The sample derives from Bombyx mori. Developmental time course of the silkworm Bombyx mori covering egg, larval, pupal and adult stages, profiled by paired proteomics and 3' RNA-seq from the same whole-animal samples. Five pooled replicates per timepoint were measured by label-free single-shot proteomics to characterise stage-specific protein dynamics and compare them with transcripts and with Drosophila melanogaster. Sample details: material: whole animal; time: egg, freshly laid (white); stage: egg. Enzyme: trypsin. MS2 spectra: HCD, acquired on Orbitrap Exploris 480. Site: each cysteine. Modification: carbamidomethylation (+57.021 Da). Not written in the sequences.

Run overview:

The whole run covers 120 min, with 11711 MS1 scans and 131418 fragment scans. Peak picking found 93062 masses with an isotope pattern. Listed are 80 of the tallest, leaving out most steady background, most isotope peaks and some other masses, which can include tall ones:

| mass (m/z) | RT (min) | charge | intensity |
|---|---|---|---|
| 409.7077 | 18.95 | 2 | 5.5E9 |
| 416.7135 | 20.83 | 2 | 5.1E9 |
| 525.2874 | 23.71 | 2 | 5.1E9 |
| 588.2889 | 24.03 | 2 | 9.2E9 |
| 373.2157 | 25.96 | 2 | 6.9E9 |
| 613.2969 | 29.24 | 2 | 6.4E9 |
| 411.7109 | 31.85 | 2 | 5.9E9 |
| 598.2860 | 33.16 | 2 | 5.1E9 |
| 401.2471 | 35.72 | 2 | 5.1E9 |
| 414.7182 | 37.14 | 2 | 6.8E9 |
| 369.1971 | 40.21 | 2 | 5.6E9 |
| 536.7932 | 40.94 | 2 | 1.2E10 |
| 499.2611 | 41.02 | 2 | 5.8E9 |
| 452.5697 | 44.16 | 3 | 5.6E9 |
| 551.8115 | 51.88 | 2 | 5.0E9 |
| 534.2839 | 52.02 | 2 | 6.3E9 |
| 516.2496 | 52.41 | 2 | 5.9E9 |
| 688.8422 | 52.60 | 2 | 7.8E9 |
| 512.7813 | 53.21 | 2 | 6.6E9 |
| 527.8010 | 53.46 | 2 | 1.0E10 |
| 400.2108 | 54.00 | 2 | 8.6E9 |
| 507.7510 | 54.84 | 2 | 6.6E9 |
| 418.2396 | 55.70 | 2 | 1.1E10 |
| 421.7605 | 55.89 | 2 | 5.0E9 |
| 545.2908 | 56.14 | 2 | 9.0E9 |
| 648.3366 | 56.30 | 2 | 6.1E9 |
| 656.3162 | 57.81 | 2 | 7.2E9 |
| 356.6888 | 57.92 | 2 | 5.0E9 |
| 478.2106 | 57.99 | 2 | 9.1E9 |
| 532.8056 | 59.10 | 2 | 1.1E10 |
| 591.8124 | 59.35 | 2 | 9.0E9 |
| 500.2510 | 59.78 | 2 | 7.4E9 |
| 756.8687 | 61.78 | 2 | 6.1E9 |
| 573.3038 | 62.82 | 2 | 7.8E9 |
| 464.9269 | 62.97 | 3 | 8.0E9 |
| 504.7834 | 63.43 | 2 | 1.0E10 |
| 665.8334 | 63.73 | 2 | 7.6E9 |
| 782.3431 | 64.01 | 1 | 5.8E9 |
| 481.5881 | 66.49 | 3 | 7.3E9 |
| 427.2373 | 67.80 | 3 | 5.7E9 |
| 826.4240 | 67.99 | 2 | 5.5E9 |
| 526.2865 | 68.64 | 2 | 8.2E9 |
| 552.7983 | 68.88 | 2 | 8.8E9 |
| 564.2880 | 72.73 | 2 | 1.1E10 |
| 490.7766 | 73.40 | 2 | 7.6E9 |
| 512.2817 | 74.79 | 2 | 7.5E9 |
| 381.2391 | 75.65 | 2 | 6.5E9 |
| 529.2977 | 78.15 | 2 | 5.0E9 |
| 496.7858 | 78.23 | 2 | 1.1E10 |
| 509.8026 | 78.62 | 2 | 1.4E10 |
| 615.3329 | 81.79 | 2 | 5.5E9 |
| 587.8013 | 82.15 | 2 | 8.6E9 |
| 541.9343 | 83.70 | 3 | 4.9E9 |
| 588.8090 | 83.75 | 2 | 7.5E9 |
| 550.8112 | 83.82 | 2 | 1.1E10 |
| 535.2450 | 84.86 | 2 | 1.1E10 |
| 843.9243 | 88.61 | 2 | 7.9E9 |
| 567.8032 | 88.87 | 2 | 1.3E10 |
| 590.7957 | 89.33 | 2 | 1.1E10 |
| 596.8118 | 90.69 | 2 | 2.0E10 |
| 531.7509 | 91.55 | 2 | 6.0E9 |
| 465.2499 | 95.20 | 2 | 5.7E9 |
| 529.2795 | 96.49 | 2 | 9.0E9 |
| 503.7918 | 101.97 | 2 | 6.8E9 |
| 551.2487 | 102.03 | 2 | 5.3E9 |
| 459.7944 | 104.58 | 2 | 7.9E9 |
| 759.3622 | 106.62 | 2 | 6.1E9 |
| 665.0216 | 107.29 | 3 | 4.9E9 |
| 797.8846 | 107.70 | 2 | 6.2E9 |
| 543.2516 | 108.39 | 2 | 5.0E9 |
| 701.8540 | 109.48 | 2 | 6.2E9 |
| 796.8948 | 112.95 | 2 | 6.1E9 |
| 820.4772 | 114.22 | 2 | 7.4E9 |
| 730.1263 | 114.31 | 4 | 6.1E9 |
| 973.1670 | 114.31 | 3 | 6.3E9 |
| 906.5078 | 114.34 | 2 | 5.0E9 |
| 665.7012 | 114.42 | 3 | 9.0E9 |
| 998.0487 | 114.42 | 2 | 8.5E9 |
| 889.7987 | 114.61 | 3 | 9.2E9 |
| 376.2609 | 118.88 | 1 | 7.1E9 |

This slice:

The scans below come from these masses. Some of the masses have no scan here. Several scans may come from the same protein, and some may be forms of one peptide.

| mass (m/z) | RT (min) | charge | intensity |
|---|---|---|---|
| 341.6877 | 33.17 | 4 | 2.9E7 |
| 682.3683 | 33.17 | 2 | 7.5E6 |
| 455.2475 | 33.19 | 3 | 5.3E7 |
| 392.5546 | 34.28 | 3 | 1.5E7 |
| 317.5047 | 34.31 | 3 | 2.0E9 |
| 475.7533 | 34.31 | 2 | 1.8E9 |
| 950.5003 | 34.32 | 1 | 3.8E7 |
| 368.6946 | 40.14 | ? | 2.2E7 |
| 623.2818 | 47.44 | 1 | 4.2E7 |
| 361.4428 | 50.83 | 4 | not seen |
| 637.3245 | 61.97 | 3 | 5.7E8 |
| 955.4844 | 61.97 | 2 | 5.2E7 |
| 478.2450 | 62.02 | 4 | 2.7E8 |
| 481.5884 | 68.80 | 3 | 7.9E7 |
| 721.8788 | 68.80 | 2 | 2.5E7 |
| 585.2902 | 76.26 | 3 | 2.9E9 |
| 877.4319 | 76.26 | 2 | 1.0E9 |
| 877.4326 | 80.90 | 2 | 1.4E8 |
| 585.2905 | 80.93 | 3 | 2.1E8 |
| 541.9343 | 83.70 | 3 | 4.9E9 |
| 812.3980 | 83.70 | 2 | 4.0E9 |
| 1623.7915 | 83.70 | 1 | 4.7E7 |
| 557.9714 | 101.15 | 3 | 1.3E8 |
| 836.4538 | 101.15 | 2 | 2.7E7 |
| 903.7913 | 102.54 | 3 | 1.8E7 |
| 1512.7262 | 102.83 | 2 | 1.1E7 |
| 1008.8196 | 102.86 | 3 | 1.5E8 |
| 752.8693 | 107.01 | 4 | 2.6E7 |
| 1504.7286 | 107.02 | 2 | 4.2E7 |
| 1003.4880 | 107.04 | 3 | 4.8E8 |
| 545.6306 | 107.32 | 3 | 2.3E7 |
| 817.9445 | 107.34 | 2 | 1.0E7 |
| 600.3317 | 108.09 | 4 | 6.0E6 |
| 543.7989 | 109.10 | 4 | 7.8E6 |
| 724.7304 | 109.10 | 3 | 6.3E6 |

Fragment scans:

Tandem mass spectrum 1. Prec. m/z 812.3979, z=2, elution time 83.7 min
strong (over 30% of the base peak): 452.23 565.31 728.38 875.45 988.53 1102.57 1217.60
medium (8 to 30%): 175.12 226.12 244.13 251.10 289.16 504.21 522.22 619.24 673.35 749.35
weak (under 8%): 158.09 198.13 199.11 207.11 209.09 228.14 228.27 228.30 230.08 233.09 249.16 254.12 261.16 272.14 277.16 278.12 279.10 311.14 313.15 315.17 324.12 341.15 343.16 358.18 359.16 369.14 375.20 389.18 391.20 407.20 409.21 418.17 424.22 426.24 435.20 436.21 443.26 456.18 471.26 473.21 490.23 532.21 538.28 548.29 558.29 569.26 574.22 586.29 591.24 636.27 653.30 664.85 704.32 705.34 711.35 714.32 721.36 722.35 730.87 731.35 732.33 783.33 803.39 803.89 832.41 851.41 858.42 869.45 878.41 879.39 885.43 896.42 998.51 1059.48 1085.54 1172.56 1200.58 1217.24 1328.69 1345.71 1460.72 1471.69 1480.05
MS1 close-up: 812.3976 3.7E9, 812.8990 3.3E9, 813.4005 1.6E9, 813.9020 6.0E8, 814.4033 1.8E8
Assignment: YDKDNLFYIYNR
Certainty: 99%
Protein: a variant or close relative of Low molecular mass lipoprotein 3 (LP3, Q00802)
Annotation: 175.12 (y1 +R), 289.16 (y2 +N), 452.23 (y3 +Y), 565.31 (y4 +I), 728.38 (y5 +Y), 875.45 (y6 +F), 988.53 (y7 +L), 1102.57 (y8 +N), 1217.60 (y9 +D), 1345.71 (y10 +K), 673.35 (y10++), 1460.72 (y11 +D), 730.87 (y11++), 279.10 (b2 +YD), 407.20 (b3 +K), 522.22 (b4 +D), 636.27 (b5 +N), 749.35 (b6 +L), 896.42 (b7 +F), 1059.48 (b8 +Y), 1172.56 (b9 +I), 158.09 (y1-NH3), 272.14 (y2-NH3), 435.20 (y3-NH3), 548.29 (y4-NH3), 711.35 (y5-NH3), 858.42 (y6-NH3), 1085.54 (y8-NH3), 1200.58 (y9-NH3), 722.35 (y11-NH3++), 389.18 (b3-H2O), 504.21 (b4-H2O), 619.24 (b5-NH3), 732.33 (b6-NH3), 878.41 (b7-H2O), 879.39 (b7-NH3), 251.10 (a2), 803.39 (prec-H2O++), 803.89 (prec-NH3++), 228.14 (internal NL), 230.08 (internal DN), 244.13 (internal DK), 249.16 (internal YI-CO), 261.16 (internal LF), 277.16 (internal YI), 278.12 (internal YN), 311.14 (internal FY), 343.16 (internal DNL), 358.18 (internal KDN), 359.16 (internal DKD), 375.20 (internal NLF), 391.20 (internal IYN), 424.22 (internal LFY), 471.26 (internal KDNL), 490.23 (internal DNLF)

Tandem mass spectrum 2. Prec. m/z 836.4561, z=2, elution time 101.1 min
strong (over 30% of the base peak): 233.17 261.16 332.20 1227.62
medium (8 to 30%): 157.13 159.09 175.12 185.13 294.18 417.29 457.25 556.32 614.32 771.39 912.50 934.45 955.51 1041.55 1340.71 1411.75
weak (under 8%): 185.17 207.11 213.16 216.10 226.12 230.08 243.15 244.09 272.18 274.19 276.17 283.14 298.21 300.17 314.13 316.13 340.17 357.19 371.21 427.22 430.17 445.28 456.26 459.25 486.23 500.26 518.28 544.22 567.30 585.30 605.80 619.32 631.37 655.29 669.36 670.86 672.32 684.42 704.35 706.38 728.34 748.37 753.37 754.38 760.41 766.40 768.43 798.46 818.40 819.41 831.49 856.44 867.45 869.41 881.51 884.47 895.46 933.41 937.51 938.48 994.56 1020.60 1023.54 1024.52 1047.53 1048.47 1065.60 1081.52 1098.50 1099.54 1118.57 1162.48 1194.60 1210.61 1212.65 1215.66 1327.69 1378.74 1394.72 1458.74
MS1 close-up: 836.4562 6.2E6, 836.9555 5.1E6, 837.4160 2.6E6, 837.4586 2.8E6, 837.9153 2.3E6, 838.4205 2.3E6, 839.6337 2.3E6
Assignment: FIALWENNKVYFK
Certainty: 99%
Protein: a variant or close relative of Low molecular mass lipoprotein 3 (LP3, Q00802)
Annotation: 294.18 (y2 +FK), 457.25 (y3 +Y), 556.32 (y4 +V), 684.42 (y5 +K), 798.46 (y6 +N), 912.50 (y7 +N), 1041.55 (y8 +E), 1227.62 (y9 +W), 614.32 (y9++), 1340.71 (y10 +L), 670.86 (y10++), 1411.75 (y11 +A), 706.38 (y11++), 261.16 (b2 +FI), 332.20 (b3 +A), 445.28 (b4 +L), 631.37 (b5 +W), 760.41 (b6 +E), 1215.66 (b10), 1378.74 (b11 +Y), 276.17 (y2-H2O), 1023.54 (y8-H2O), 1024.52 (y8-NH3), 1210.61 (y9-NH3), 605.80 (y9-NH3++), 1394.72 (y11-NH3), 856.44 (b7-H2O), 233.17 (a2), 417.29 (a4), 157.13 (internal IA-CO), 185.13 (internal IA), 216.10 (internal EN-CO), 243.15 (internal NK), 244.09 (internal EN), 272.18 (internal LW-CO), 298.21 (internal IAL), 300.17 (internal LW), 316.13 (internal WE), 357.19 (internal NNK), 371.21 (internal ALW), 430.17 (internal WEN), 500.26 (internal ALWE), 159.09 (imm. W)

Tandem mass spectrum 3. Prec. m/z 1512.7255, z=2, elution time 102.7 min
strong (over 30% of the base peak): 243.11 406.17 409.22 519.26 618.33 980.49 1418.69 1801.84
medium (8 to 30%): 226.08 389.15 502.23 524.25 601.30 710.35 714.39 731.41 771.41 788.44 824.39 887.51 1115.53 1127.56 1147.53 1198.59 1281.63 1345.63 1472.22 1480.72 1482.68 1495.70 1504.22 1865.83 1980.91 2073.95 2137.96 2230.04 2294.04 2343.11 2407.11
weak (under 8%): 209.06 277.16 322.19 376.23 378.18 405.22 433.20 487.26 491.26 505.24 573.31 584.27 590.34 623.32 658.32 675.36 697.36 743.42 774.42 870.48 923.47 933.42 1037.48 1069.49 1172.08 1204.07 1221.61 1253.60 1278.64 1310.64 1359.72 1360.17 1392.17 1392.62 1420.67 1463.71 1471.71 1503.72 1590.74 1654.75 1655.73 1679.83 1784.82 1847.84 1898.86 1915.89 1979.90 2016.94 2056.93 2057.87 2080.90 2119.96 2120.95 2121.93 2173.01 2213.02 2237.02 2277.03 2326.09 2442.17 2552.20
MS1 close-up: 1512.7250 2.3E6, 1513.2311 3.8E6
Assignment: NQYLVLGVGTNPNGDHM(ox)AFGVNSVDSFR
Certainty: 99%
Protein: a variant or close relative of Low molecular mass lipoprotein 3 (LP3, Q00802)
Annotation: 322.19 (y2 +FR), 409.22 (y3 +S), 524.25 (y4 +D), 623.32 (y5 +V), 710.35 (y6 +S), 824.39 (y7 +N), 923.47 (y8 +V), 980.49 (y9 +G), 1127.56 (y10 +F), 1198.59 (y11 +A), 1345.63 (y12 +M(ox)), 1482.68 (y13 +H), 1654.75 (y15 +GD), 1865.83 (y17 +PN), 933.42 (y17++), 1979.90 (y18 +N), 2137.96 (y20 +GT), 1069.49 (y20++), 2237.02 (y21 +V), 2294.04 (y22 +G), 1147.53 (y22++), 2407.11 (y23 +L), 1204.07 (y23++), 1253.60 (y24++ +V), 243.11 (b2 +NQ), 406.17 (b3 +Y), 519.26 (b4 +L), 618.33 (b5 +V), 731.41 (b6 +L), 788.44 (b7 +G), 887.51 (b8 +V), 1679.83 (b16), 1281.63 (y12-CH4SO), 1418.69 (y13-CH4SO), 1590.74 (y15-CH4SO), 1801.84 (y17-CH4SO), 1847.84 (y17-H2O), 1915.89 (y18-CH4SO), 2016.94 (y19-CH4SO), 2073.95 (y20-CH4SO), 2119.96 (y20-H2O), 1037.48 (y20-CH4SO++), 2230.04 (y22-CH4SO), 2277.03 (y22-NH3), 2343.11 (y23-CH4SO), 1221.61 (y24-CH4SO++), 226.08 (b2-NH3), 389.15 (b3-NH3), 502.23 (b4-NH3), 601.30 (b5-NH3), 714.39 (b6-NH3), 771.41 (b7-NH3), 870.48 (b8-NH3), 378.18 (a3), 491.26 (a4), 590.34 (a5), 1480.72 (prec-CH4SO++), 1503.72 (prec-H2O++), 1504.22 (prec-NH3++), 277.16 (internal YL), 376.23 (internal YLV), 405.22 (internal QYL), 1980.91 (y18 isotope), 2120.95 (y20-H2O isotope)

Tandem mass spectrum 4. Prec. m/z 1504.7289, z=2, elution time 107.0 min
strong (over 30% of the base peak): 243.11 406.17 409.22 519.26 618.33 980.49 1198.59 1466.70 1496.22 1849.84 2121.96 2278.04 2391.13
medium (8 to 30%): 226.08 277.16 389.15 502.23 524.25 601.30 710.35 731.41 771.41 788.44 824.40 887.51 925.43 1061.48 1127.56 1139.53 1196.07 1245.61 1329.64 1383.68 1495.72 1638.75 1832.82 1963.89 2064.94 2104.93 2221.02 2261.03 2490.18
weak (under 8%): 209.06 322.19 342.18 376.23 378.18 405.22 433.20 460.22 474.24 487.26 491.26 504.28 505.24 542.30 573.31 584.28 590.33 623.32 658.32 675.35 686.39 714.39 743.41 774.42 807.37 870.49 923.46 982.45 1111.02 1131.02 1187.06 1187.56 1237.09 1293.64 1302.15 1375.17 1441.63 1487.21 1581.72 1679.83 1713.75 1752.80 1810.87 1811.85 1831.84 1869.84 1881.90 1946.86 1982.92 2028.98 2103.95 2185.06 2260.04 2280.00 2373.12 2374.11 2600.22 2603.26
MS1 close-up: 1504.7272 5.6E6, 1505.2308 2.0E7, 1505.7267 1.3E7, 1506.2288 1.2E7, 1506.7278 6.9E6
Relative to scan 3, this peptide measures about 15.99 Da lighter. Shared peaks include scan 3's y4, y5, y6, y7, y8, y9, y10 and y11. Shifted by that mass, divided by the ion's charge: scan 3's y12 to 1329.64, y13 to 1466.70, y15 to 1638.75, y17 to 1849.84, y17++ to 925.43.
Assignment: NQYLVLGVGTNPNGDHMAFGVNSVDSFR
Certainty: 99%
Protein: a variant or close relative of Low molecular mass lipoprotein 3 (LP3, Q00802)
Annotation: 322.19 (y2 +FR), 409.22 (y3 +S), 524.25 (y4 +D), 623.32 (y5 +V), 710.35 (y6 +S), 824.40 (y7 +N), 923.46 (y8 +V), 980.49 (y9 +G), 1127.56 (y10 +F), 1198.59 (y11 +A), 1329.64 (y12 +M), 1466.70 (y13 +H), 1581.72 (y14 +D), 1638.75 (y15 +G), 1752.80 (y16 +N), 1849.84 (y17 +P), 925.43 (y17++), 1963.89 (y18 +N), 982.45 (y18++), 2064.94 (y19 +T), 2121.96 (y20 +G), 1061.48 (y20++), 2221.02 (y21 +V), 1111.02 (y21++), 2278.04 (y22 +G), 1139.53 (y22++), 2391.13 (y23 +L), 1196.07 (y23++), 2490.18 (y24 +V), 1245.61 (y24++), 1302.15 (y25++ +L), 1383.68 (y26++ +Y), 243.11 (b2 +NQ), 406.17 (b3 +Y), 519.26 (b4 +L), 618.33 (b5 +V), 731.41 (b6 +L), 788.44 (b7 +G), 887.51 (b8 +V), 1679.83 (b16), 1810.87 (b17 +M), 1881.90 (b18 +A), 2028.98 (b19 +F), 2185.06 (b21 +GV), 807.37 (y7-NH3), 1831.84 (y17-H2O), 1832.82 (y17-NH3), 1946.86 (y18-NH3), 2103.95 (y20-H2O), 2104.93 (y20-NH3), 2260.04 (y22-H2O), 2261.03 (y22-NH3), 1131.02 (y22-NH3++), 2373.12 (y23-H2O), 2374.11 (y23-NH3), 1187.06 (y23-H2O++), 1187.56 (y23-NH3++), 1237.09 (y24-NH3++), 1293.64 (y25-NH3++), 1375.17 (y26-NH3++), 226.08 (b2-NH3), 389.15 (b3-NH3), 502.23 (b4-NH3), 601.30 (b5-NH3), 714.39 (b6-NH3), 771.41 (b7-NH3), 378.18 (a3), 491.26 (a4), 590.33 (a5), 1495.72 (prec-H2O++), 1496.22 (prec-NH3++), 277.16 (internal YL), 376.23 (internal YLV), 405.22 (internal QYL), 504.28 (internal QYLV)

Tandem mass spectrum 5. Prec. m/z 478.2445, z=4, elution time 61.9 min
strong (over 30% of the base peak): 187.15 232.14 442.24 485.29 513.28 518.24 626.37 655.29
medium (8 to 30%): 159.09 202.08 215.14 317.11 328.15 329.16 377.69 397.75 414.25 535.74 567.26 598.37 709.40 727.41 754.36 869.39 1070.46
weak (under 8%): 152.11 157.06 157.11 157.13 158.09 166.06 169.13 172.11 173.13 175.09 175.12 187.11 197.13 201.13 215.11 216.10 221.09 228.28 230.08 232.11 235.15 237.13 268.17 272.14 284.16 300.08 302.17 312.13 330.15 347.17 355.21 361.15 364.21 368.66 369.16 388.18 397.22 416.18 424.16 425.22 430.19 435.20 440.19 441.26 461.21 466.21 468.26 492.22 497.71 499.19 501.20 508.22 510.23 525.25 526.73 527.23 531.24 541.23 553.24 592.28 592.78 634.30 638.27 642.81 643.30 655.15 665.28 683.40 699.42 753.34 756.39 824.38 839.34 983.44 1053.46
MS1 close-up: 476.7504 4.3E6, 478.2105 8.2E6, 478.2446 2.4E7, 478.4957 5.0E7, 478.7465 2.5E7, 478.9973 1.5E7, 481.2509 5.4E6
Assignment: RDGLALTLSNDVHGNDGR
Certainty: 99%
Protein: a variant or close relative of Low molecular mass lipoprotein 3 (LP3, Q00802)
Annotation: 175.12 (y1 +R), 232.14 (y2 +G), 347.17 (y3 +D), 461.21 (y4 +N), 518.24 (y5 +G), 655.29 (y6 +H), 328.15 (y6++), 754.36 (y7 +V), 377.69 (y7++), 869.39 (y8 +D), 435.20 (y8++), 983.44 (y9 +N), 492.22 (y9++), 1070.46 (y10 +S), 535.74 (y10++), 592.28 (y11++ +L), 642.81 (y12++ +T), 272.14 (b2 +RD), 329.16 (b3 +G), 442.24 (b4 +L), 513.28 (b5 +A), 626.37 (b6 +L), 727.41 (b7 +T), 364.21 (b7++), 157.11 (y1-H2O), 158.09 (y1-NH3), 215.11 (y2-NH3), 501.20 (y5-NH3), 638.27 (y6-NH3), 526.73 (y10-H2O++), 527.23 (y10-NH3++), 634.30 (y12-NH3++), 312.13 (b3-NH3), 425.22 (b4-NH3), 709.40 (b7-H2O), 355.21 (b7-H2O++), 414.25 (a4), 485.29 (a5), 598.37 (a6), 699.42 (a7), 173.13 (internal LS-CO), 187.15 (internal LT-CO), 197.13 (internal LT-H2O), 201.13 (internal LS), 202.08 (internal SN), 215.14 (internal LT), 230.08 (internal ND), 237.13 (internal VH), 284.16 (internal TLS-H2O), 302.17 (internal TLS), 317.11 (internal SND), 416.18 (internal SNDV), 424.16 (internal HGND), 430.19 (internal LSND), 466.21 (internal NDVH), 592.78 (y11++ isotope), 643.30 (y12++ isotope)

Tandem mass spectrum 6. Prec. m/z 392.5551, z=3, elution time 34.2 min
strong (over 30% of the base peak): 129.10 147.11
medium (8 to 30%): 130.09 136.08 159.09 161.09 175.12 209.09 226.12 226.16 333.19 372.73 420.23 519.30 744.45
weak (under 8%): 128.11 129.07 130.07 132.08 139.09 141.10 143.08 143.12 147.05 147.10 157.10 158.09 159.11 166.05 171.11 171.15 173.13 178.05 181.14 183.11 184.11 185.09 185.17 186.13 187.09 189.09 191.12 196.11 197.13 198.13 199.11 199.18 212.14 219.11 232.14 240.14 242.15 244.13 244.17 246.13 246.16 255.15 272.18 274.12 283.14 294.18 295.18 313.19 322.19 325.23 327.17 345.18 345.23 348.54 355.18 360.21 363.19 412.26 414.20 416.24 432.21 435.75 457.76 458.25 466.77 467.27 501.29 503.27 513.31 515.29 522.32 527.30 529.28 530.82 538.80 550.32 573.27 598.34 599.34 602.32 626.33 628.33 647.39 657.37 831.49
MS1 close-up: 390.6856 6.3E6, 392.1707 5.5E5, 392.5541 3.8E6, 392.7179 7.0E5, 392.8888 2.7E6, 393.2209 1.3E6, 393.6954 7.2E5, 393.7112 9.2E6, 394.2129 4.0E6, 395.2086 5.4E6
Assignment: DKTSPKVSWK
Certainty: 99%
Protein: a variant or close relative of Low molecular mass lipoprotein 3 (LP3, Q00802)
Annotation: 147.11 (y1 +K), 333.19 (y2 +W), 420.23 (y3 +S), 519.30 (y4 +V), 647.39 (y5 +K), 744.45 (y6 +P), 372.73 (y6++), 416.24 (y7++ +S), 466.77 (y8++ +T), 530.82 (y9++ +K), 244.13 (b2 +DK), 345.18 (b3 +T), 432.21 (b4 +S), 657.37 (b6 +PK), 129.10 (y1-H2O), 130.09 (y1-NH3), 501.29 (y4-H2O), 457.76 (y8-H2O++), 226.12 (b2-H2O), 327.17 (b3-H2O), 414.20 (b4-H2O), 313.19 (internal SPK), 325.23 (internal PKV), 412.26 (internal SPKV), 159.09 (imm. W)

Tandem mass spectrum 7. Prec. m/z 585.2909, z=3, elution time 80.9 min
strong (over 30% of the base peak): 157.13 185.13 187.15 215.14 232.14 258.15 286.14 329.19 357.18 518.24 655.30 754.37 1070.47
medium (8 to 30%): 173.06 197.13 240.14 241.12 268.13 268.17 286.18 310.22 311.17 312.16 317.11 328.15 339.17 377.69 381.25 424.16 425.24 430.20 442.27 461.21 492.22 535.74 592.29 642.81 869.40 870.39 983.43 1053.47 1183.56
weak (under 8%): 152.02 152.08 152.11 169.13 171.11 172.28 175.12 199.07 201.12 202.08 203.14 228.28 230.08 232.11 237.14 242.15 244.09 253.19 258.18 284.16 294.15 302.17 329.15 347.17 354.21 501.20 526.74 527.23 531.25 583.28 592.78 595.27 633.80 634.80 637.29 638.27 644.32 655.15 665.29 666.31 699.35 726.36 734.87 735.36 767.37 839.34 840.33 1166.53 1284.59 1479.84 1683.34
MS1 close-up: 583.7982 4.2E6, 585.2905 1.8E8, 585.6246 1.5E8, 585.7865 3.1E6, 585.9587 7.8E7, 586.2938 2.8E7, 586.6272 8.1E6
Compared with scan 5, this peptide measures about 156.10 Da lighter. Shared peaks include scan 5's y7++, y8, y9, y9++, y10, y10++, y11++ and y12++. Moved by the same mass: that scan's b3 to 173.06 (b2 here), b4 to 286.14 (b3 here), b5 to 357.18 (b4 here).
Assignment: DGLALTLSNDVHGNDGR
Certainty: 99%
Protein: a variant or close relative of Low molecular mass lipoprotein 3 (LP3, Q00802)
Annotation: 175.12 (y1 +R), 232.14 (y2 +G), 347.17 (y3 +D), 461.21 (y4 +N), 518.24 (y5 +G), 655.30 (y6 +H), 328.15 (y6++), 754.37 (y7 +V), 377.69 (y7++), 869.40 (y8 +D), 983.43 (y9 +N), 492.22 (y9++), 1070.47 (y10 +S), 535.74 (y10++), 1183.56 (y11 +L), 592.29 (y11++), 642.81 (y12++ +T), 699.35 (y13++ +L), 734.87 (y14++ +A), 173.06 (b2 +DG), 286.14 (b3 +L), 357.18 (b4 +A), 501.20 (y5-NH3), 637.29 (y6-H2O), 638.27 (y6-NH3), 526.74 (y10-H2O++), 527.23 (y10-NH3++), 1166.53 (y11-NH3), 583.28 (y11-H2O++), 633.80 (y12-H2O++), 726.36 (y14-NH3++), 268.13 (b3-H2O), 339.17 (b4-H2O), 258.15 (a3), 329.19 (a4), 157.13 (internal LA-CO), 171.11 (internal GL), 185.13 (internal LA), 187.15 (internal LT-CO), 197.13 (internal LT-H2O), 201.12 (internal LS), 202.08 (internal SN), 215.14 (internal LT), 230.08 (internal ND), 237.14 (internal VH), 242.15 (internal GLA), 268.17 (internal ALT-H2O), 284.16 (internal TLS-H2O), 286.18 (internal ALT), 302.17 (internal TLS), 317.11 (internal SND), 329.15 (internal NDV), 424.16 (internal HGND), 430.20 (internal LSND)

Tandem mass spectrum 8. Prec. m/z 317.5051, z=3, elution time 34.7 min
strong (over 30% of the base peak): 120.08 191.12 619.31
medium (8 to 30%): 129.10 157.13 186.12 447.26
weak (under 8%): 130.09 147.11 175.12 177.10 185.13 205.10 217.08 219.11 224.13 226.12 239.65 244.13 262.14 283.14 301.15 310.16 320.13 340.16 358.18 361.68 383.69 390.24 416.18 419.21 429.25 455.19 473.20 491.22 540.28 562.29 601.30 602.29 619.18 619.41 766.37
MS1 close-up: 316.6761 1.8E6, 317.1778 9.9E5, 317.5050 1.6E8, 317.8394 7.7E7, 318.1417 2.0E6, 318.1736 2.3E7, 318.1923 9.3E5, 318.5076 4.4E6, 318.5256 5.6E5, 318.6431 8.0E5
Assignment: LAFGDGKDK
Certainty: 99%
Protein: a variant or close relative of Low molecular mass lipoprotein 3 (LP3, Q00802)
Annotation: 147.11 (y1 +K), 262.14 (y2 +D), 390.24 (y3 +K), 447.26 (y4 +G), 224.13 (y4++), 562.29 (y5 +D), 619.31 (y6 +G), 310.16 (y6++), 766.37 (y7 +F), 383.69 (y7++), 185.13 (b2 +LA), 129.10 (y1-H2O), 130.09 (y1-NH3), 244.13 (y2-H2O), 429.25 (y4-H2O), 601.30 (y6-H2O), 602.29 (y6-NH3), 301.15 (y6-H2O++), 157.13 (a2), 177.10 (internal FG-CO), 186.12 (internal GK), 191.12 (internal AF-CO), 205.10 (internal FG), 219.11 (internal AF), 320.13 (internal FGD), 358.18 (internal GDGK), 416.18 (internal DGKD), 120.08 (imm. F)

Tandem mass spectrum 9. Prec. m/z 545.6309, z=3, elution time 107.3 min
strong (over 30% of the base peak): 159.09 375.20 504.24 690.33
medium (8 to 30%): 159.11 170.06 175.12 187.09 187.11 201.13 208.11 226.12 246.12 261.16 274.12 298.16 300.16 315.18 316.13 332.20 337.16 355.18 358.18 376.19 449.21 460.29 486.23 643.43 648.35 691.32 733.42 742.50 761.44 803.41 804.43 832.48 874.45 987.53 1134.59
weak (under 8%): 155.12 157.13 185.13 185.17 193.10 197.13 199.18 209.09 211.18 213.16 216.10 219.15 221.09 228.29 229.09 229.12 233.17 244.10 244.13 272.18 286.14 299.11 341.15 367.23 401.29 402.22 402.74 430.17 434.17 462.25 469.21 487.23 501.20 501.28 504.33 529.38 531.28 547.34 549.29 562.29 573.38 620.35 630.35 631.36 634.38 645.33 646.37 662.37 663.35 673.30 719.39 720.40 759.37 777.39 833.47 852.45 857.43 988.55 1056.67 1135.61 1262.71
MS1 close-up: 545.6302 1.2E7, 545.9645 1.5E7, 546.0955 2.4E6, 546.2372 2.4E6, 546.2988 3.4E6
Assignment: VSWKFIALWENNK
Certainty: 99%
Protein: a variant or close relative of Low molecular mass lipoprotein 3 (LP3, Q00802)
Annotation: 261.16 (y2 +NK), 375.20 (y3 +N), 504.24 (y4 +E), 690.33 (y5 +W), 803.41 (y6 +L), 874.45 (y7 +A), 987.53 (y8 +I), 187.11 (b2 +VS), 501.28 (b4 +WK), 648.35 (b5 +F), 761.44 (b6 +I), 832.48 (b7 +A), 244.13 (y2-NH3), 358.18 (y3-NH3), 486.23 (y4-H2O), 673.30 (y5-NH3), 337.16 (y5-NH3++), 857.43 (y7-NH3), 355.18 (b3-H2O), 630.35 (b5-H2O), 159.11 (a2), 157.13 (internal IA-CO), 185.13 (internal IA), 216.10 (internal EN-CO), 229.09 (internal NN), 244.10 (internal EN), 246.12 (internal SW-CO), 274.12 (internal SW), 315.18 (internal WK), 316.13 (internal WE), 332.20 (internal FIA), 402.22 (internal SWK), 430.17 (internal WEN), 460.29 (internal KFIA), 462.25 (internal WKF), 549.29 (internal SWKF), 159.09 (imm. W)

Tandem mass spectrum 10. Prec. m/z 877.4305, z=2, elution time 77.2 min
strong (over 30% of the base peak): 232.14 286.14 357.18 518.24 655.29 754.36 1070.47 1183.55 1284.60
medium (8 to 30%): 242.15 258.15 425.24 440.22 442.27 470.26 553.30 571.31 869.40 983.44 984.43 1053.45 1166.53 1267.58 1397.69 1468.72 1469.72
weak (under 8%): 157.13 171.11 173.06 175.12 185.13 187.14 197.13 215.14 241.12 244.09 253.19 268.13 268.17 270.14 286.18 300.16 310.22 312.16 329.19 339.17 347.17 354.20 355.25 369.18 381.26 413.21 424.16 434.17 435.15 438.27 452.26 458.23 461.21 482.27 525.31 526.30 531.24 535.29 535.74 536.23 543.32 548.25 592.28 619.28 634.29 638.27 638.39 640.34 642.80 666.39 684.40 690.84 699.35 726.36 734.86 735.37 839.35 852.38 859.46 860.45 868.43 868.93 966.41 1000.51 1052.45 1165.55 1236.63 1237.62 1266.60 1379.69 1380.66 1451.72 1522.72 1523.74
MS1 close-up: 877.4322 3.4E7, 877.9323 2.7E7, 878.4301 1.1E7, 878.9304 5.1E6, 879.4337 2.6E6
The same neutral mass as scan 7, at another charge, but 4 min earlier. Recurring here: that scan's y9, y10, y10++, y11, y11++, y12++, y13++ and y14++.
Assignment: DGLALTLSNDVHGNDGR
Certainty: 99%
Protein: a variant or close relative of Low molecular mass lipoprotein 3 (LP3, Q00802)
Annotation: 175.12 (y1 +R), 232.14 (y2 +G), 347.17 (y3 +D), 461.21 (y4 +N), 518.24 (y5 +G), 655.29 (y6 +H), 754.36 (y7 +V), 869.40 (y8 +D), 983.44 (y9 +N), 1070.47 (y10 +S), 535.74 (y10++), 1183.55 (y11 +L), 592.28 (y11++), 1284.60 (y12 +T), 642.80 (y12++), 1397.69 (y13 +L), 699.35 (y13++), 1468.72 (y14 +A), 734.86 (y14++), 173.06 (b2 +DG), 286.14 (b3 +L), 357.18 (b4 +A), 470.26 (b5 +L), 571.31 (b6 +T), 684.40 (b7 +L), 1000.51 (b10 +SND), 1236.63 (b12 +VH), 1522.72 (b15 +GND), 638.27 (y6-NH3), 966.41 (y9-NH3), 1052.45 (y10-H2O), 1165.55 (y11-H2O), 1166.53 (y11-NH3), 1266.60 (y12-H2O), 1267.58 (y12-NH3), 634.29 (y12-NH3++), 1379.69 (y13-H2O), 1380.66 (y13-NH3), 690.84 (y13-NH3++), 268.13 (b3-H2O), 339.17 (b4-H2O), 452.26 (b5-H2O), 553.30 (b6-H2O), 666.39 (b7-H2O), 258.15 (a3), 442.27 (a5), 543.32 (a6), 868.43 (prec-H2O++), 868.93 (prec-NH3++), 157.13 (internal LA-CO), 171.11 (internal GL), 185.13 (internal LA), 187.14 (internal LT-CO), 197.13 (internal LT-H2O), 215.14 (internal LT), 242.15 (internal GLA), 268.17 (internal ALT-H2O), 286.18 (internal ALT), 424.16 (internal HGND), 735.37 (y14++ isotope), 1469.72 (y14 isotope), 1523.74 (b15 isotope)

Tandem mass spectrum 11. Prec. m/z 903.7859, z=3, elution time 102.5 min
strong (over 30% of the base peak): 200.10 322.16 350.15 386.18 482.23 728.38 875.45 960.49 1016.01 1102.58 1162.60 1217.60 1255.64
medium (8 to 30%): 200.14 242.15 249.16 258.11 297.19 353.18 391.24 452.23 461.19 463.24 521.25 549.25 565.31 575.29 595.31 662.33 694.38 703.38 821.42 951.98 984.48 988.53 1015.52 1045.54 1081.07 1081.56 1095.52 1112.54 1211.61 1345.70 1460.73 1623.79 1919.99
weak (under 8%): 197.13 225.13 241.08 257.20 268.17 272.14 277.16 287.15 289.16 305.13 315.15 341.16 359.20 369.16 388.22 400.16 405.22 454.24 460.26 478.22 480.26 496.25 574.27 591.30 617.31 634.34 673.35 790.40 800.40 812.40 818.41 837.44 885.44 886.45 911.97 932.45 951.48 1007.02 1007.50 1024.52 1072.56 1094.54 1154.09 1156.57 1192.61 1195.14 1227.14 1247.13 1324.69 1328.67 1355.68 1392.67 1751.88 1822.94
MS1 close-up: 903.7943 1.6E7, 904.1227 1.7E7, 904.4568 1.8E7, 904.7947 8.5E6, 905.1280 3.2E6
Relative to scan 1, this peptide measures about 1085.55 Da heavier. Recurring here: that scan's y5, y6, y7, y8, y9, y10, y10++ and y11.
Assignment: AQWYLQPAKYDKDNLFYIYNR
Certainty: 90%
Protein: a variant or close relative of Low molecular mass lipoprotein 3 (LP3, Q00802)
Annotation: 289.16 (y2 +NR), 452.23 (y3 +Y), 565.31 (y4 +I), 728.38 (y5 +Y), 875.45 (y6 +F), 988.53 (y7 +L), 1102.58 (y8 +N), 1217.60 (y9 +D), 1345.70 (y10 +K), 673.35 (y10++), 1460.73 (y11 +D), 1623.79 (y12 +Y), 812.40 (y12++), 1751.88 (y13 +K), 911.97 (y14++ +A), 1919.99 (y15 +P), 960.49 (y15++), 1024.52 (y16++ +Q), 1081.07 (y17++ +L), 1162.60 (y18++ +Y), 1255.64 (y19++ +W), 200.10 (b2 +AQ), 386.18 (b3 +W), 549.25 (b4 +Y), 662.33 (b5 +L), 790.40 (b6 +Q), 272.14 (y2-NH3), 1328.67 (y10-NH3), 951.48 (y15-H2O++), 951.98 (y15-NH3++), 1015.52 (y16-H2O++), 1016.01 (y16-NH3++), 1072.56 (y17-NH3++), 1154.09 (y18-NH3++), 1247.13 (y19-NH3++), 369.16 (b3-NH3), 521.25 (a4), 634.34 (a5), 242.15 (internal LQ), 249.16 (internal YL-CO), 277.16 (internal YL), 287.15 (internal QW-CO), 297.19 (internal PAK), 315.15 (internal QW), 322.16 (internal WY-CO), 350.15 (internal WY), 405.22 (internal YLQ), 463.24 (internal WYL), 575.29 (internal PAKYD), 591.30 (internal QWYL), 703.38 (internal PAKYDK)

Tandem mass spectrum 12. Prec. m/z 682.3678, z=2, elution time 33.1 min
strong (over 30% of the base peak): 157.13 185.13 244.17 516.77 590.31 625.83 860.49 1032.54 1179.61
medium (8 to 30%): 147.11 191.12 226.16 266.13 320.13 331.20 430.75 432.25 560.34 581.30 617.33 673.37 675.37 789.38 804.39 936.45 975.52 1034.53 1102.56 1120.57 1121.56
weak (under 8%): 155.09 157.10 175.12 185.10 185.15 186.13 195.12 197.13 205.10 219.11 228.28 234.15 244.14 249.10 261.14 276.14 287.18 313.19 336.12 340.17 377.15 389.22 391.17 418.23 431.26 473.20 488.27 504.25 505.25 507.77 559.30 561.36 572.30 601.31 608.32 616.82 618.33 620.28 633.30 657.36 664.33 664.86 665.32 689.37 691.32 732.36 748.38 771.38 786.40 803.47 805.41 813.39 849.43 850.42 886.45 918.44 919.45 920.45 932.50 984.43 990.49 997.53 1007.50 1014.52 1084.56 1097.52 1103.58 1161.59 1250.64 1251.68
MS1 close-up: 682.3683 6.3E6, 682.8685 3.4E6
Against scan 8, this peptide measures about 413.23 Da heavier. Shared peaks include scan 8's b2 and y1. Moved by the same mass, divided by the ion's charge: scan 8's y2 to 675.37 (y6 here), y3 to 803.47 (y7 here), y4 to 860.49 (y8 here), y4++ to 430.75 (y8++ here), y5 to 975.52 (y9 here).
Assignment: LAFGDGKDKTSPK
Certainty: 99%
Protein: a variant or close relative of Low molecular mass lipoprotein 3 (LP3, Q00802)
Annotation: 147.11 (y1 +K), 244.17 (y2 +P), 331.20 (y3 +S), 432.25 (y4 +T), 560.34 (y5 +K), 675.37 (y6 +D), 803.47 (y7 +K), 860.49 (y8 +G), 430.75 (y8++), 975.52 (y9 +D), 488.27 (y9++), 1032.54 (y10 +G), 516.77 (y10++), 1179.61 (y11 +F), 590.31 (y11++), 1250.64 (y12 +A), 625.83 (y12++), 185.13 (b2 +LA), 389.22 (b4 +FG), 689.37 (b7 +DGK), 932.50 (b9 +DK), 1120.57 (b11 +TS), 226.16 (y2-H2O), 313.19 (y3-H2O), 657.36 (y6-H2O), 1014.52 (y10-H2O), 507.77 (y10-H2O++), 1161.59 (y11-H2O), 581.30 (y11-H2O++), 616.82 (y12-H2O++), 1102.56 (b11-H2O), 157.13 (a2), 673.37 (prec-H2O++), 191.12 (internal AF-CO), 205.10 (internal FG), 219.11 (internal AF), 276.14 (internal AFG), 320.13 (internal FGD), 377.15 (internal FGDG)

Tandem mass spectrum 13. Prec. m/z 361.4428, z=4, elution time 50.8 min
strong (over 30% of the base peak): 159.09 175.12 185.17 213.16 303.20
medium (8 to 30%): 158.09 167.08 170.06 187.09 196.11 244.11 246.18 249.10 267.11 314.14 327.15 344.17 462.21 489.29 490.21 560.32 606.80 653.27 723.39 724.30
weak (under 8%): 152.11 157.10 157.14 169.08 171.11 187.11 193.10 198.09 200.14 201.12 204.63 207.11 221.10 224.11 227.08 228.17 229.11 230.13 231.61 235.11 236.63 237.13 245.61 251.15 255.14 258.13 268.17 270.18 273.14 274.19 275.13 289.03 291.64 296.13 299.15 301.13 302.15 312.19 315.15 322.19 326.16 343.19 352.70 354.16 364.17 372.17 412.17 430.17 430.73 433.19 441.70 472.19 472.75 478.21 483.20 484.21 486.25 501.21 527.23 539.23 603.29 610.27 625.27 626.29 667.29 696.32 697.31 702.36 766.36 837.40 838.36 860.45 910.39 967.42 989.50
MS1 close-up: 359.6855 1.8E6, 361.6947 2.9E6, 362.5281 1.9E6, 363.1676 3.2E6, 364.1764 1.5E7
Assignment: VIGSPEHYAWGVK
Certainty: 99%
Protein: a variant or close relative of Low molecular mass lipoprotein 3 (LP3, Q00802)
Annotation: 246.18 (y2 +VK), 303.20 (y3 +G), 152.11 (y3++), 489.29 (y4 +W), 560.32 (y5 +A), 723.39 (y6 +Y), 860.45 (y7 +H), 430.73 (y7++), 989.50 (y8 +E), 213.16 (b2 +VI), 270.18 (b3 +G), 228.17 (y2-H2O), 236.63 (y4-NH3++), 486.25 (y8-H2O++), 606.80 (y11-H2O++), 702.36 (b7-H2O), 185.17 (a2), 296.13 (internal SPE-H2O), 314.14 (internal SPE), 315.15 (internal AWG), 364.17 (internal PEH), 372.17 (internal HYA), 412.17 (internal EHY-H2O), 430.17 (internal EHY), 478.21 (internal YAWG), 501.21 (internal EHYA), 527.23 (internal PEHY), 159.09 (imm. W)

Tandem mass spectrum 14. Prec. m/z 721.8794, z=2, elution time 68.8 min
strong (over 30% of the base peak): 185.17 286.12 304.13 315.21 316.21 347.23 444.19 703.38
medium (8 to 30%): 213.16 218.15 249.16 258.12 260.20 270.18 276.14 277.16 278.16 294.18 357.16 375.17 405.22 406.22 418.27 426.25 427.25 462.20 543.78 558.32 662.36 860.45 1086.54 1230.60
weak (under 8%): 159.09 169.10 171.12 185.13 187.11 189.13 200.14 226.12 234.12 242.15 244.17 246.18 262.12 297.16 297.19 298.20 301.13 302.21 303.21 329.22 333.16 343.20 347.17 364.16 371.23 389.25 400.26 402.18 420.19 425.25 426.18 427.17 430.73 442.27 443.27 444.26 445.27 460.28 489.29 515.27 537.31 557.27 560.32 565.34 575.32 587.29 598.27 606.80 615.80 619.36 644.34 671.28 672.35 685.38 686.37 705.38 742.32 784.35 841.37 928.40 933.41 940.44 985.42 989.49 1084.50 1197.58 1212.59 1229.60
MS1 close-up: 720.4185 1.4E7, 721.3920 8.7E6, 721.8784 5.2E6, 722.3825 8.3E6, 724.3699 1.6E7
The same neutral mass as scan 13, in a different charge state, but 18 min later. Shared peaks include scan 13's b3, y2, y3, y4, y5, y7, y7++ and y8.
Assignment: VIGSPEHYAWGVK
Certainty: 99%
Protein: a variant or close relative of Low molecular mass lipoprotein 3 (LP3, Q00802)
Annotation: 246.18 (y2 +VK), 303.21 (y3 +G), 489.29 (y4 +W), 560.32 (y5 +A), 860.45 (y7 +HY), 430.73 (y7++), 989.49 (y8 +E), 1086.54 (y9 +P), 543.78 (y9++), 587.29 (y10++ +S), 1230.60 (y11 +G), 615.80 (y11++), 672.35 (y12++ +I), 213.16 (b2 +VI), 270.18 (b3 +G), 1197.58 (b11), 1212.59 (y11-H2O), 606.80 (y11-H2O++), 185.17 (a2), 159.09 (imm. W)

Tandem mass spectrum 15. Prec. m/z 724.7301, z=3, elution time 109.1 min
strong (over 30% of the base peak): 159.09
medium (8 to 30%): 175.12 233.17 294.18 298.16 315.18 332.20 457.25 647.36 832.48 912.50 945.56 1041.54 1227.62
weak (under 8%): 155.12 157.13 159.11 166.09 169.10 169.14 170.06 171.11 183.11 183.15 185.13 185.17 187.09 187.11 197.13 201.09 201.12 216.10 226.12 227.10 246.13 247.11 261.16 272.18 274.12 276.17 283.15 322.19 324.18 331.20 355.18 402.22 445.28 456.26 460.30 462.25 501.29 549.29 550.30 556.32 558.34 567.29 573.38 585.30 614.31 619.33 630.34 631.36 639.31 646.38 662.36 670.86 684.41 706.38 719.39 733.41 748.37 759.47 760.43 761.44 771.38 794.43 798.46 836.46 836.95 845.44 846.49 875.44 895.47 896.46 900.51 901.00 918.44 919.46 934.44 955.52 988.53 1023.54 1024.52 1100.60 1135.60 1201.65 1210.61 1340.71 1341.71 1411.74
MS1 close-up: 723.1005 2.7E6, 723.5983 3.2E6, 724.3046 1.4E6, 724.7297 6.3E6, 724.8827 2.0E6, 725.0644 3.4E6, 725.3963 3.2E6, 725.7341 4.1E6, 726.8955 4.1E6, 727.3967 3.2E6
Against scan 2, the neutral mass is about 500.27 Da heavier. Recurring here: scan 2's y7, y8, y9, y9++, y10, y10++, y11 and y11++. Moved by the same mass: that scan's b2 to 761.44 (b6 here), b3 to 832.48 (b7 here), b4 to 945.56 (b8 here).
Assignment: VSWKFIALWENNKVYFK
Certainty: 99%
Protein: a variant or close relative of Low molecular mass lipoprotein 3 (LP3, Q00802)
Annotation: 294.18 (y2 +FK), 457.25 (y3 +Y), 556.32 (y4 +V), 684.41 (y5 +K), 798.46 (y6 +N), 912.50 (y7 +N), 1041.54 (y8 +E), 1227.62 (y9 +W), 614.31 (y9++), 1340.71 (y10 +L), 670.86 (y10++), 1411.74 (y11 +A), 706.38 (y11++), 836.46 (y13++ +FI), 900.51 (y14++ +K), 187.11 (b2 +VS), 501.29 (b4 +WK), 761.44 (b6 +FI), 832.48 (b7 +A), 945.56 (b8 +L), 276.17 (y2-H2O), 895.47 (y7-NH3), 1023.54 (y8-H2O), 1024.52 (y8-NH3), 1210.61 (y9-NH3), 169.10 (b2-H2O), 355.18 (b3-H2O), 630.34 (b5-H2O), 159.11 (a2), 157.13 (internal IA-CO), 185.13 (internal IA), 233.17 (internal FI-CO), 246.13 (internal SW-CO), 261.16 (internal FI), 274.12 (internal SW), 315.18 (internal WK), 332.20 (internal FIA), 402.22 (internal SWK), 456.26 (internal NNKV), 460.30 (internal KFIA), 462.25 (internal WKF), 549.29 (internal SWKF), 159.09 (imm. W), 1341.71 (y10 isotope)

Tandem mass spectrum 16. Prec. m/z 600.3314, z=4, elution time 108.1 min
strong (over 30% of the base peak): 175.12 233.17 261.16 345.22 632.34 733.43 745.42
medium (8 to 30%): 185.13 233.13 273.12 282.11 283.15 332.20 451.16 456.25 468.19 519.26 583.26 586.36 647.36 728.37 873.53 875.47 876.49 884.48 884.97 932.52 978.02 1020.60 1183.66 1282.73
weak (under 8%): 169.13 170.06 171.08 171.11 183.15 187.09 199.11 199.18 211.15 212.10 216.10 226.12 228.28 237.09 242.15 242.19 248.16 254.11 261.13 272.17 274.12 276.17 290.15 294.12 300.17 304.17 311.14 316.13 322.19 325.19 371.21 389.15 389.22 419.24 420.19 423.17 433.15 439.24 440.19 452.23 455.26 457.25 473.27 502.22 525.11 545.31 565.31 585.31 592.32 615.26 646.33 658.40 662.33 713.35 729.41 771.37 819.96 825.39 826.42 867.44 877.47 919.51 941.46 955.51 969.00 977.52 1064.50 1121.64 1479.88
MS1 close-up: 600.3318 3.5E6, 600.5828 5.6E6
Compared with scan 2, the neutral mass is about 726.40 Da heavier. Recurring here: that scan's b2 and b3. Moved by the same mass, divided by the ion's charge: scan 2's y2 to 1020.60 (y8 here), y3 to 1183.66 (y9 here), y4 to 1282.73 (y10 here), y9++ to 977.52 (y15++ here).
Assignment: FIALWENNKVYFKILNTER
Certainty: 99%
Protein: a variant or close relative of Low molecular mass lipoprotein 3 (LP3, Q00802)
Annotation: 175.12 (y1 +R), 304.17 (y2 +E), 519.26 (y4 +NT), 632.34 (y5 +L), 745.42 (y6 +I), 873.53 (y7 +K), 1020.60 (y8 +F), 1183.66 (y9 +Y), 1282.73 (y10 +V), 819.96 (y13++ +NNK), 884.48 (y14++ +E), 977.52 (y15++ +W), 261.16 (b2 +FI), 332.20 (b3 +A), 969.00 (y15-NH3++), 233.17 (a2), 185.13 (internal IA), 242.19 (internal KI), 276.17 (internal FK), 283.15 (internal YF-CO), 300.17 (internal LW), 311.14 (internal YF), 316.13 (internal WE), 439.24 (internal YFK), 978.02 (y15++ isotope)

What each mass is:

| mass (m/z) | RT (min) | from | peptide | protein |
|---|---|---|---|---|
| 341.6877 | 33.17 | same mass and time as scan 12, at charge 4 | LAFGDGKDKTSPK | a variant or close relative of LP3 |
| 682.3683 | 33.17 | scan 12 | LAFGDGKDKTSPK | a variant or close relative of LP3 |
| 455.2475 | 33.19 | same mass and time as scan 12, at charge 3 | LAFGDGKDKTSPK | a variant or close relative of LP3 |
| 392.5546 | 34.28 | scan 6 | DKTSPKVSWK | a variant or close relative of LP3 |
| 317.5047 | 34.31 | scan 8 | LAFGDGKDK | a variant or close relative of LP3 |
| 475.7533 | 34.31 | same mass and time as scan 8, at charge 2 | LAFGDGKDK | a variant or close relative of LP3 |
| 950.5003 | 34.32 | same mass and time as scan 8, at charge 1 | LAFGDGKDK | a variant or close relative of LP3 |
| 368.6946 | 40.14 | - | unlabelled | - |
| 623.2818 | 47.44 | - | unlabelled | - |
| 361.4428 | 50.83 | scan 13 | VIGSPEHYAWGVK | a variant or close relative of LP3 |
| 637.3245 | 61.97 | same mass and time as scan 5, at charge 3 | RDGLALTLSNDVHGNDGR | a variant or close relative of LP3 |
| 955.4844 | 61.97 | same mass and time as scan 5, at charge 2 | RDGLALTLSNDVHGNDGR | a variant or close relative of LP3 |
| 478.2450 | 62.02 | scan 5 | RDGLALTLSNDVHGNDGR | a variant or close relative of LP3 |
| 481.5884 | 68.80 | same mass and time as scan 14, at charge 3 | VIGSPEHYAWGVK | a variant or close relative of LP3 |
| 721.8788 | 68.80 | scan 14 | VIGSPEHYAWGVK | a variant or close relative of LP3 |
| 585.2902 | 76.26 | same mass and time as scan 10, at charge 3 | DGLALTLSNDVHGNDGR | a variant or close relative of LP3 |
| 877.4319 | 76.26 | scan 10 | DGLALTLSNDVHGNDGR | a variant or close relative of LP3 |
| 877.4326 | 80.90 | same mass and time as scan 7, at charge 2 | DGLALTLSNDVHGNDGR | a variant or close relative of LP3 |
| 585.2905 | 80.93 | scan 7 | DGLALTLSNDVHGNDGR | a variant or close relative of LP3 |
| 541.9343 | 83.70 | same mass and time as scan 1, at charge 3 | YDKDNLFYIYNR | a variant or close relative of LP3 |
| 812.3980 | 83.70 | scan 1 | YDKDNLFYIYNR | a variant or close relative of LP3 |
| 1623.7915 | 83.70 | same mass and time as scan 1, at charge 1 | YDKDNLFYIYNR | a variant or close relative of LP3 |
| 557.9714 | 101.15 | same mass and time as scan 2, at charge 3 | FIALWENNKVYFK | a variant or close relative of LP3 |
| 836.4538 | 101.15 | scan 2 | FIALWENNKVYFK | a variant or close relative of LP3 |
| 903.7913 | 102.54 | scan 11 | AQWYLQPAKYDKDNLFYIYNR | a variant or close relative of LP3 |
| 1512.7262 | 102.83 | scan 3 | NQYLVLGVGTNPNGDHM(ox)AFGVNSVDSFR | a variant or close relative of LP3 |
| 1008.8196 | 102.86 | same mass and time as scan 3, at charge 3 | NQYLVLGVGTNPNGDHM(ox)AFGVNSVDSFR | a variant or close relative of LP3 |
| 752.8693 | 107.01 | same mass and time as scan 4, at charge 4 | NQYLVLGVGTNPNGDHMAFGVNSVDSFR | a variant or close relative of LP3 |
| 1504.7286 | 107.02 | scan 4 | NQYLVLGVGTNPNGDHMAFGVNSVDSFR | a variant or close relative of LP3 |
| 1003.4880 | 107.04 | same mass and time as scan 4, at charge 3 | NQYLVLGVGTNPNGDHMAFGVNSVDSFR | a variant or close relative of LP3 |
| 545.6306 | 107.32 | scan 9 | VSWKFIALWENNK | a variant or close relative of LP3 |
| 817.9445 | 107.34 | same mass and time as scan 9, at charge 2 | VSWKFIALWENNK | a variant or close relative of LP3 |
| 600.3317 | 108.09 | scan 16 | FIALWENNKVYFKILNTER | a variant or close relative of LP3 |
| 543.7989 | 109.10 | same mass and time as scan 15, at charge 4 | VSWKFIALWENNKVYFK | a variant or close relative of LP3 |
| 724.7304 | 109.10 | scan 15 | VSWKFIALWENNKVYFK | a variant or close relative of LP3 |

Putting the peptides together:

- Scans 1, 2, 3, 4, 5, 6, 7, 8, 9, 10, 11, 12, 13, 14, 15 and 16: 13 peptides of Low molecular mass lipoprotein 3 (LP3, Q00802) or of its close relatives.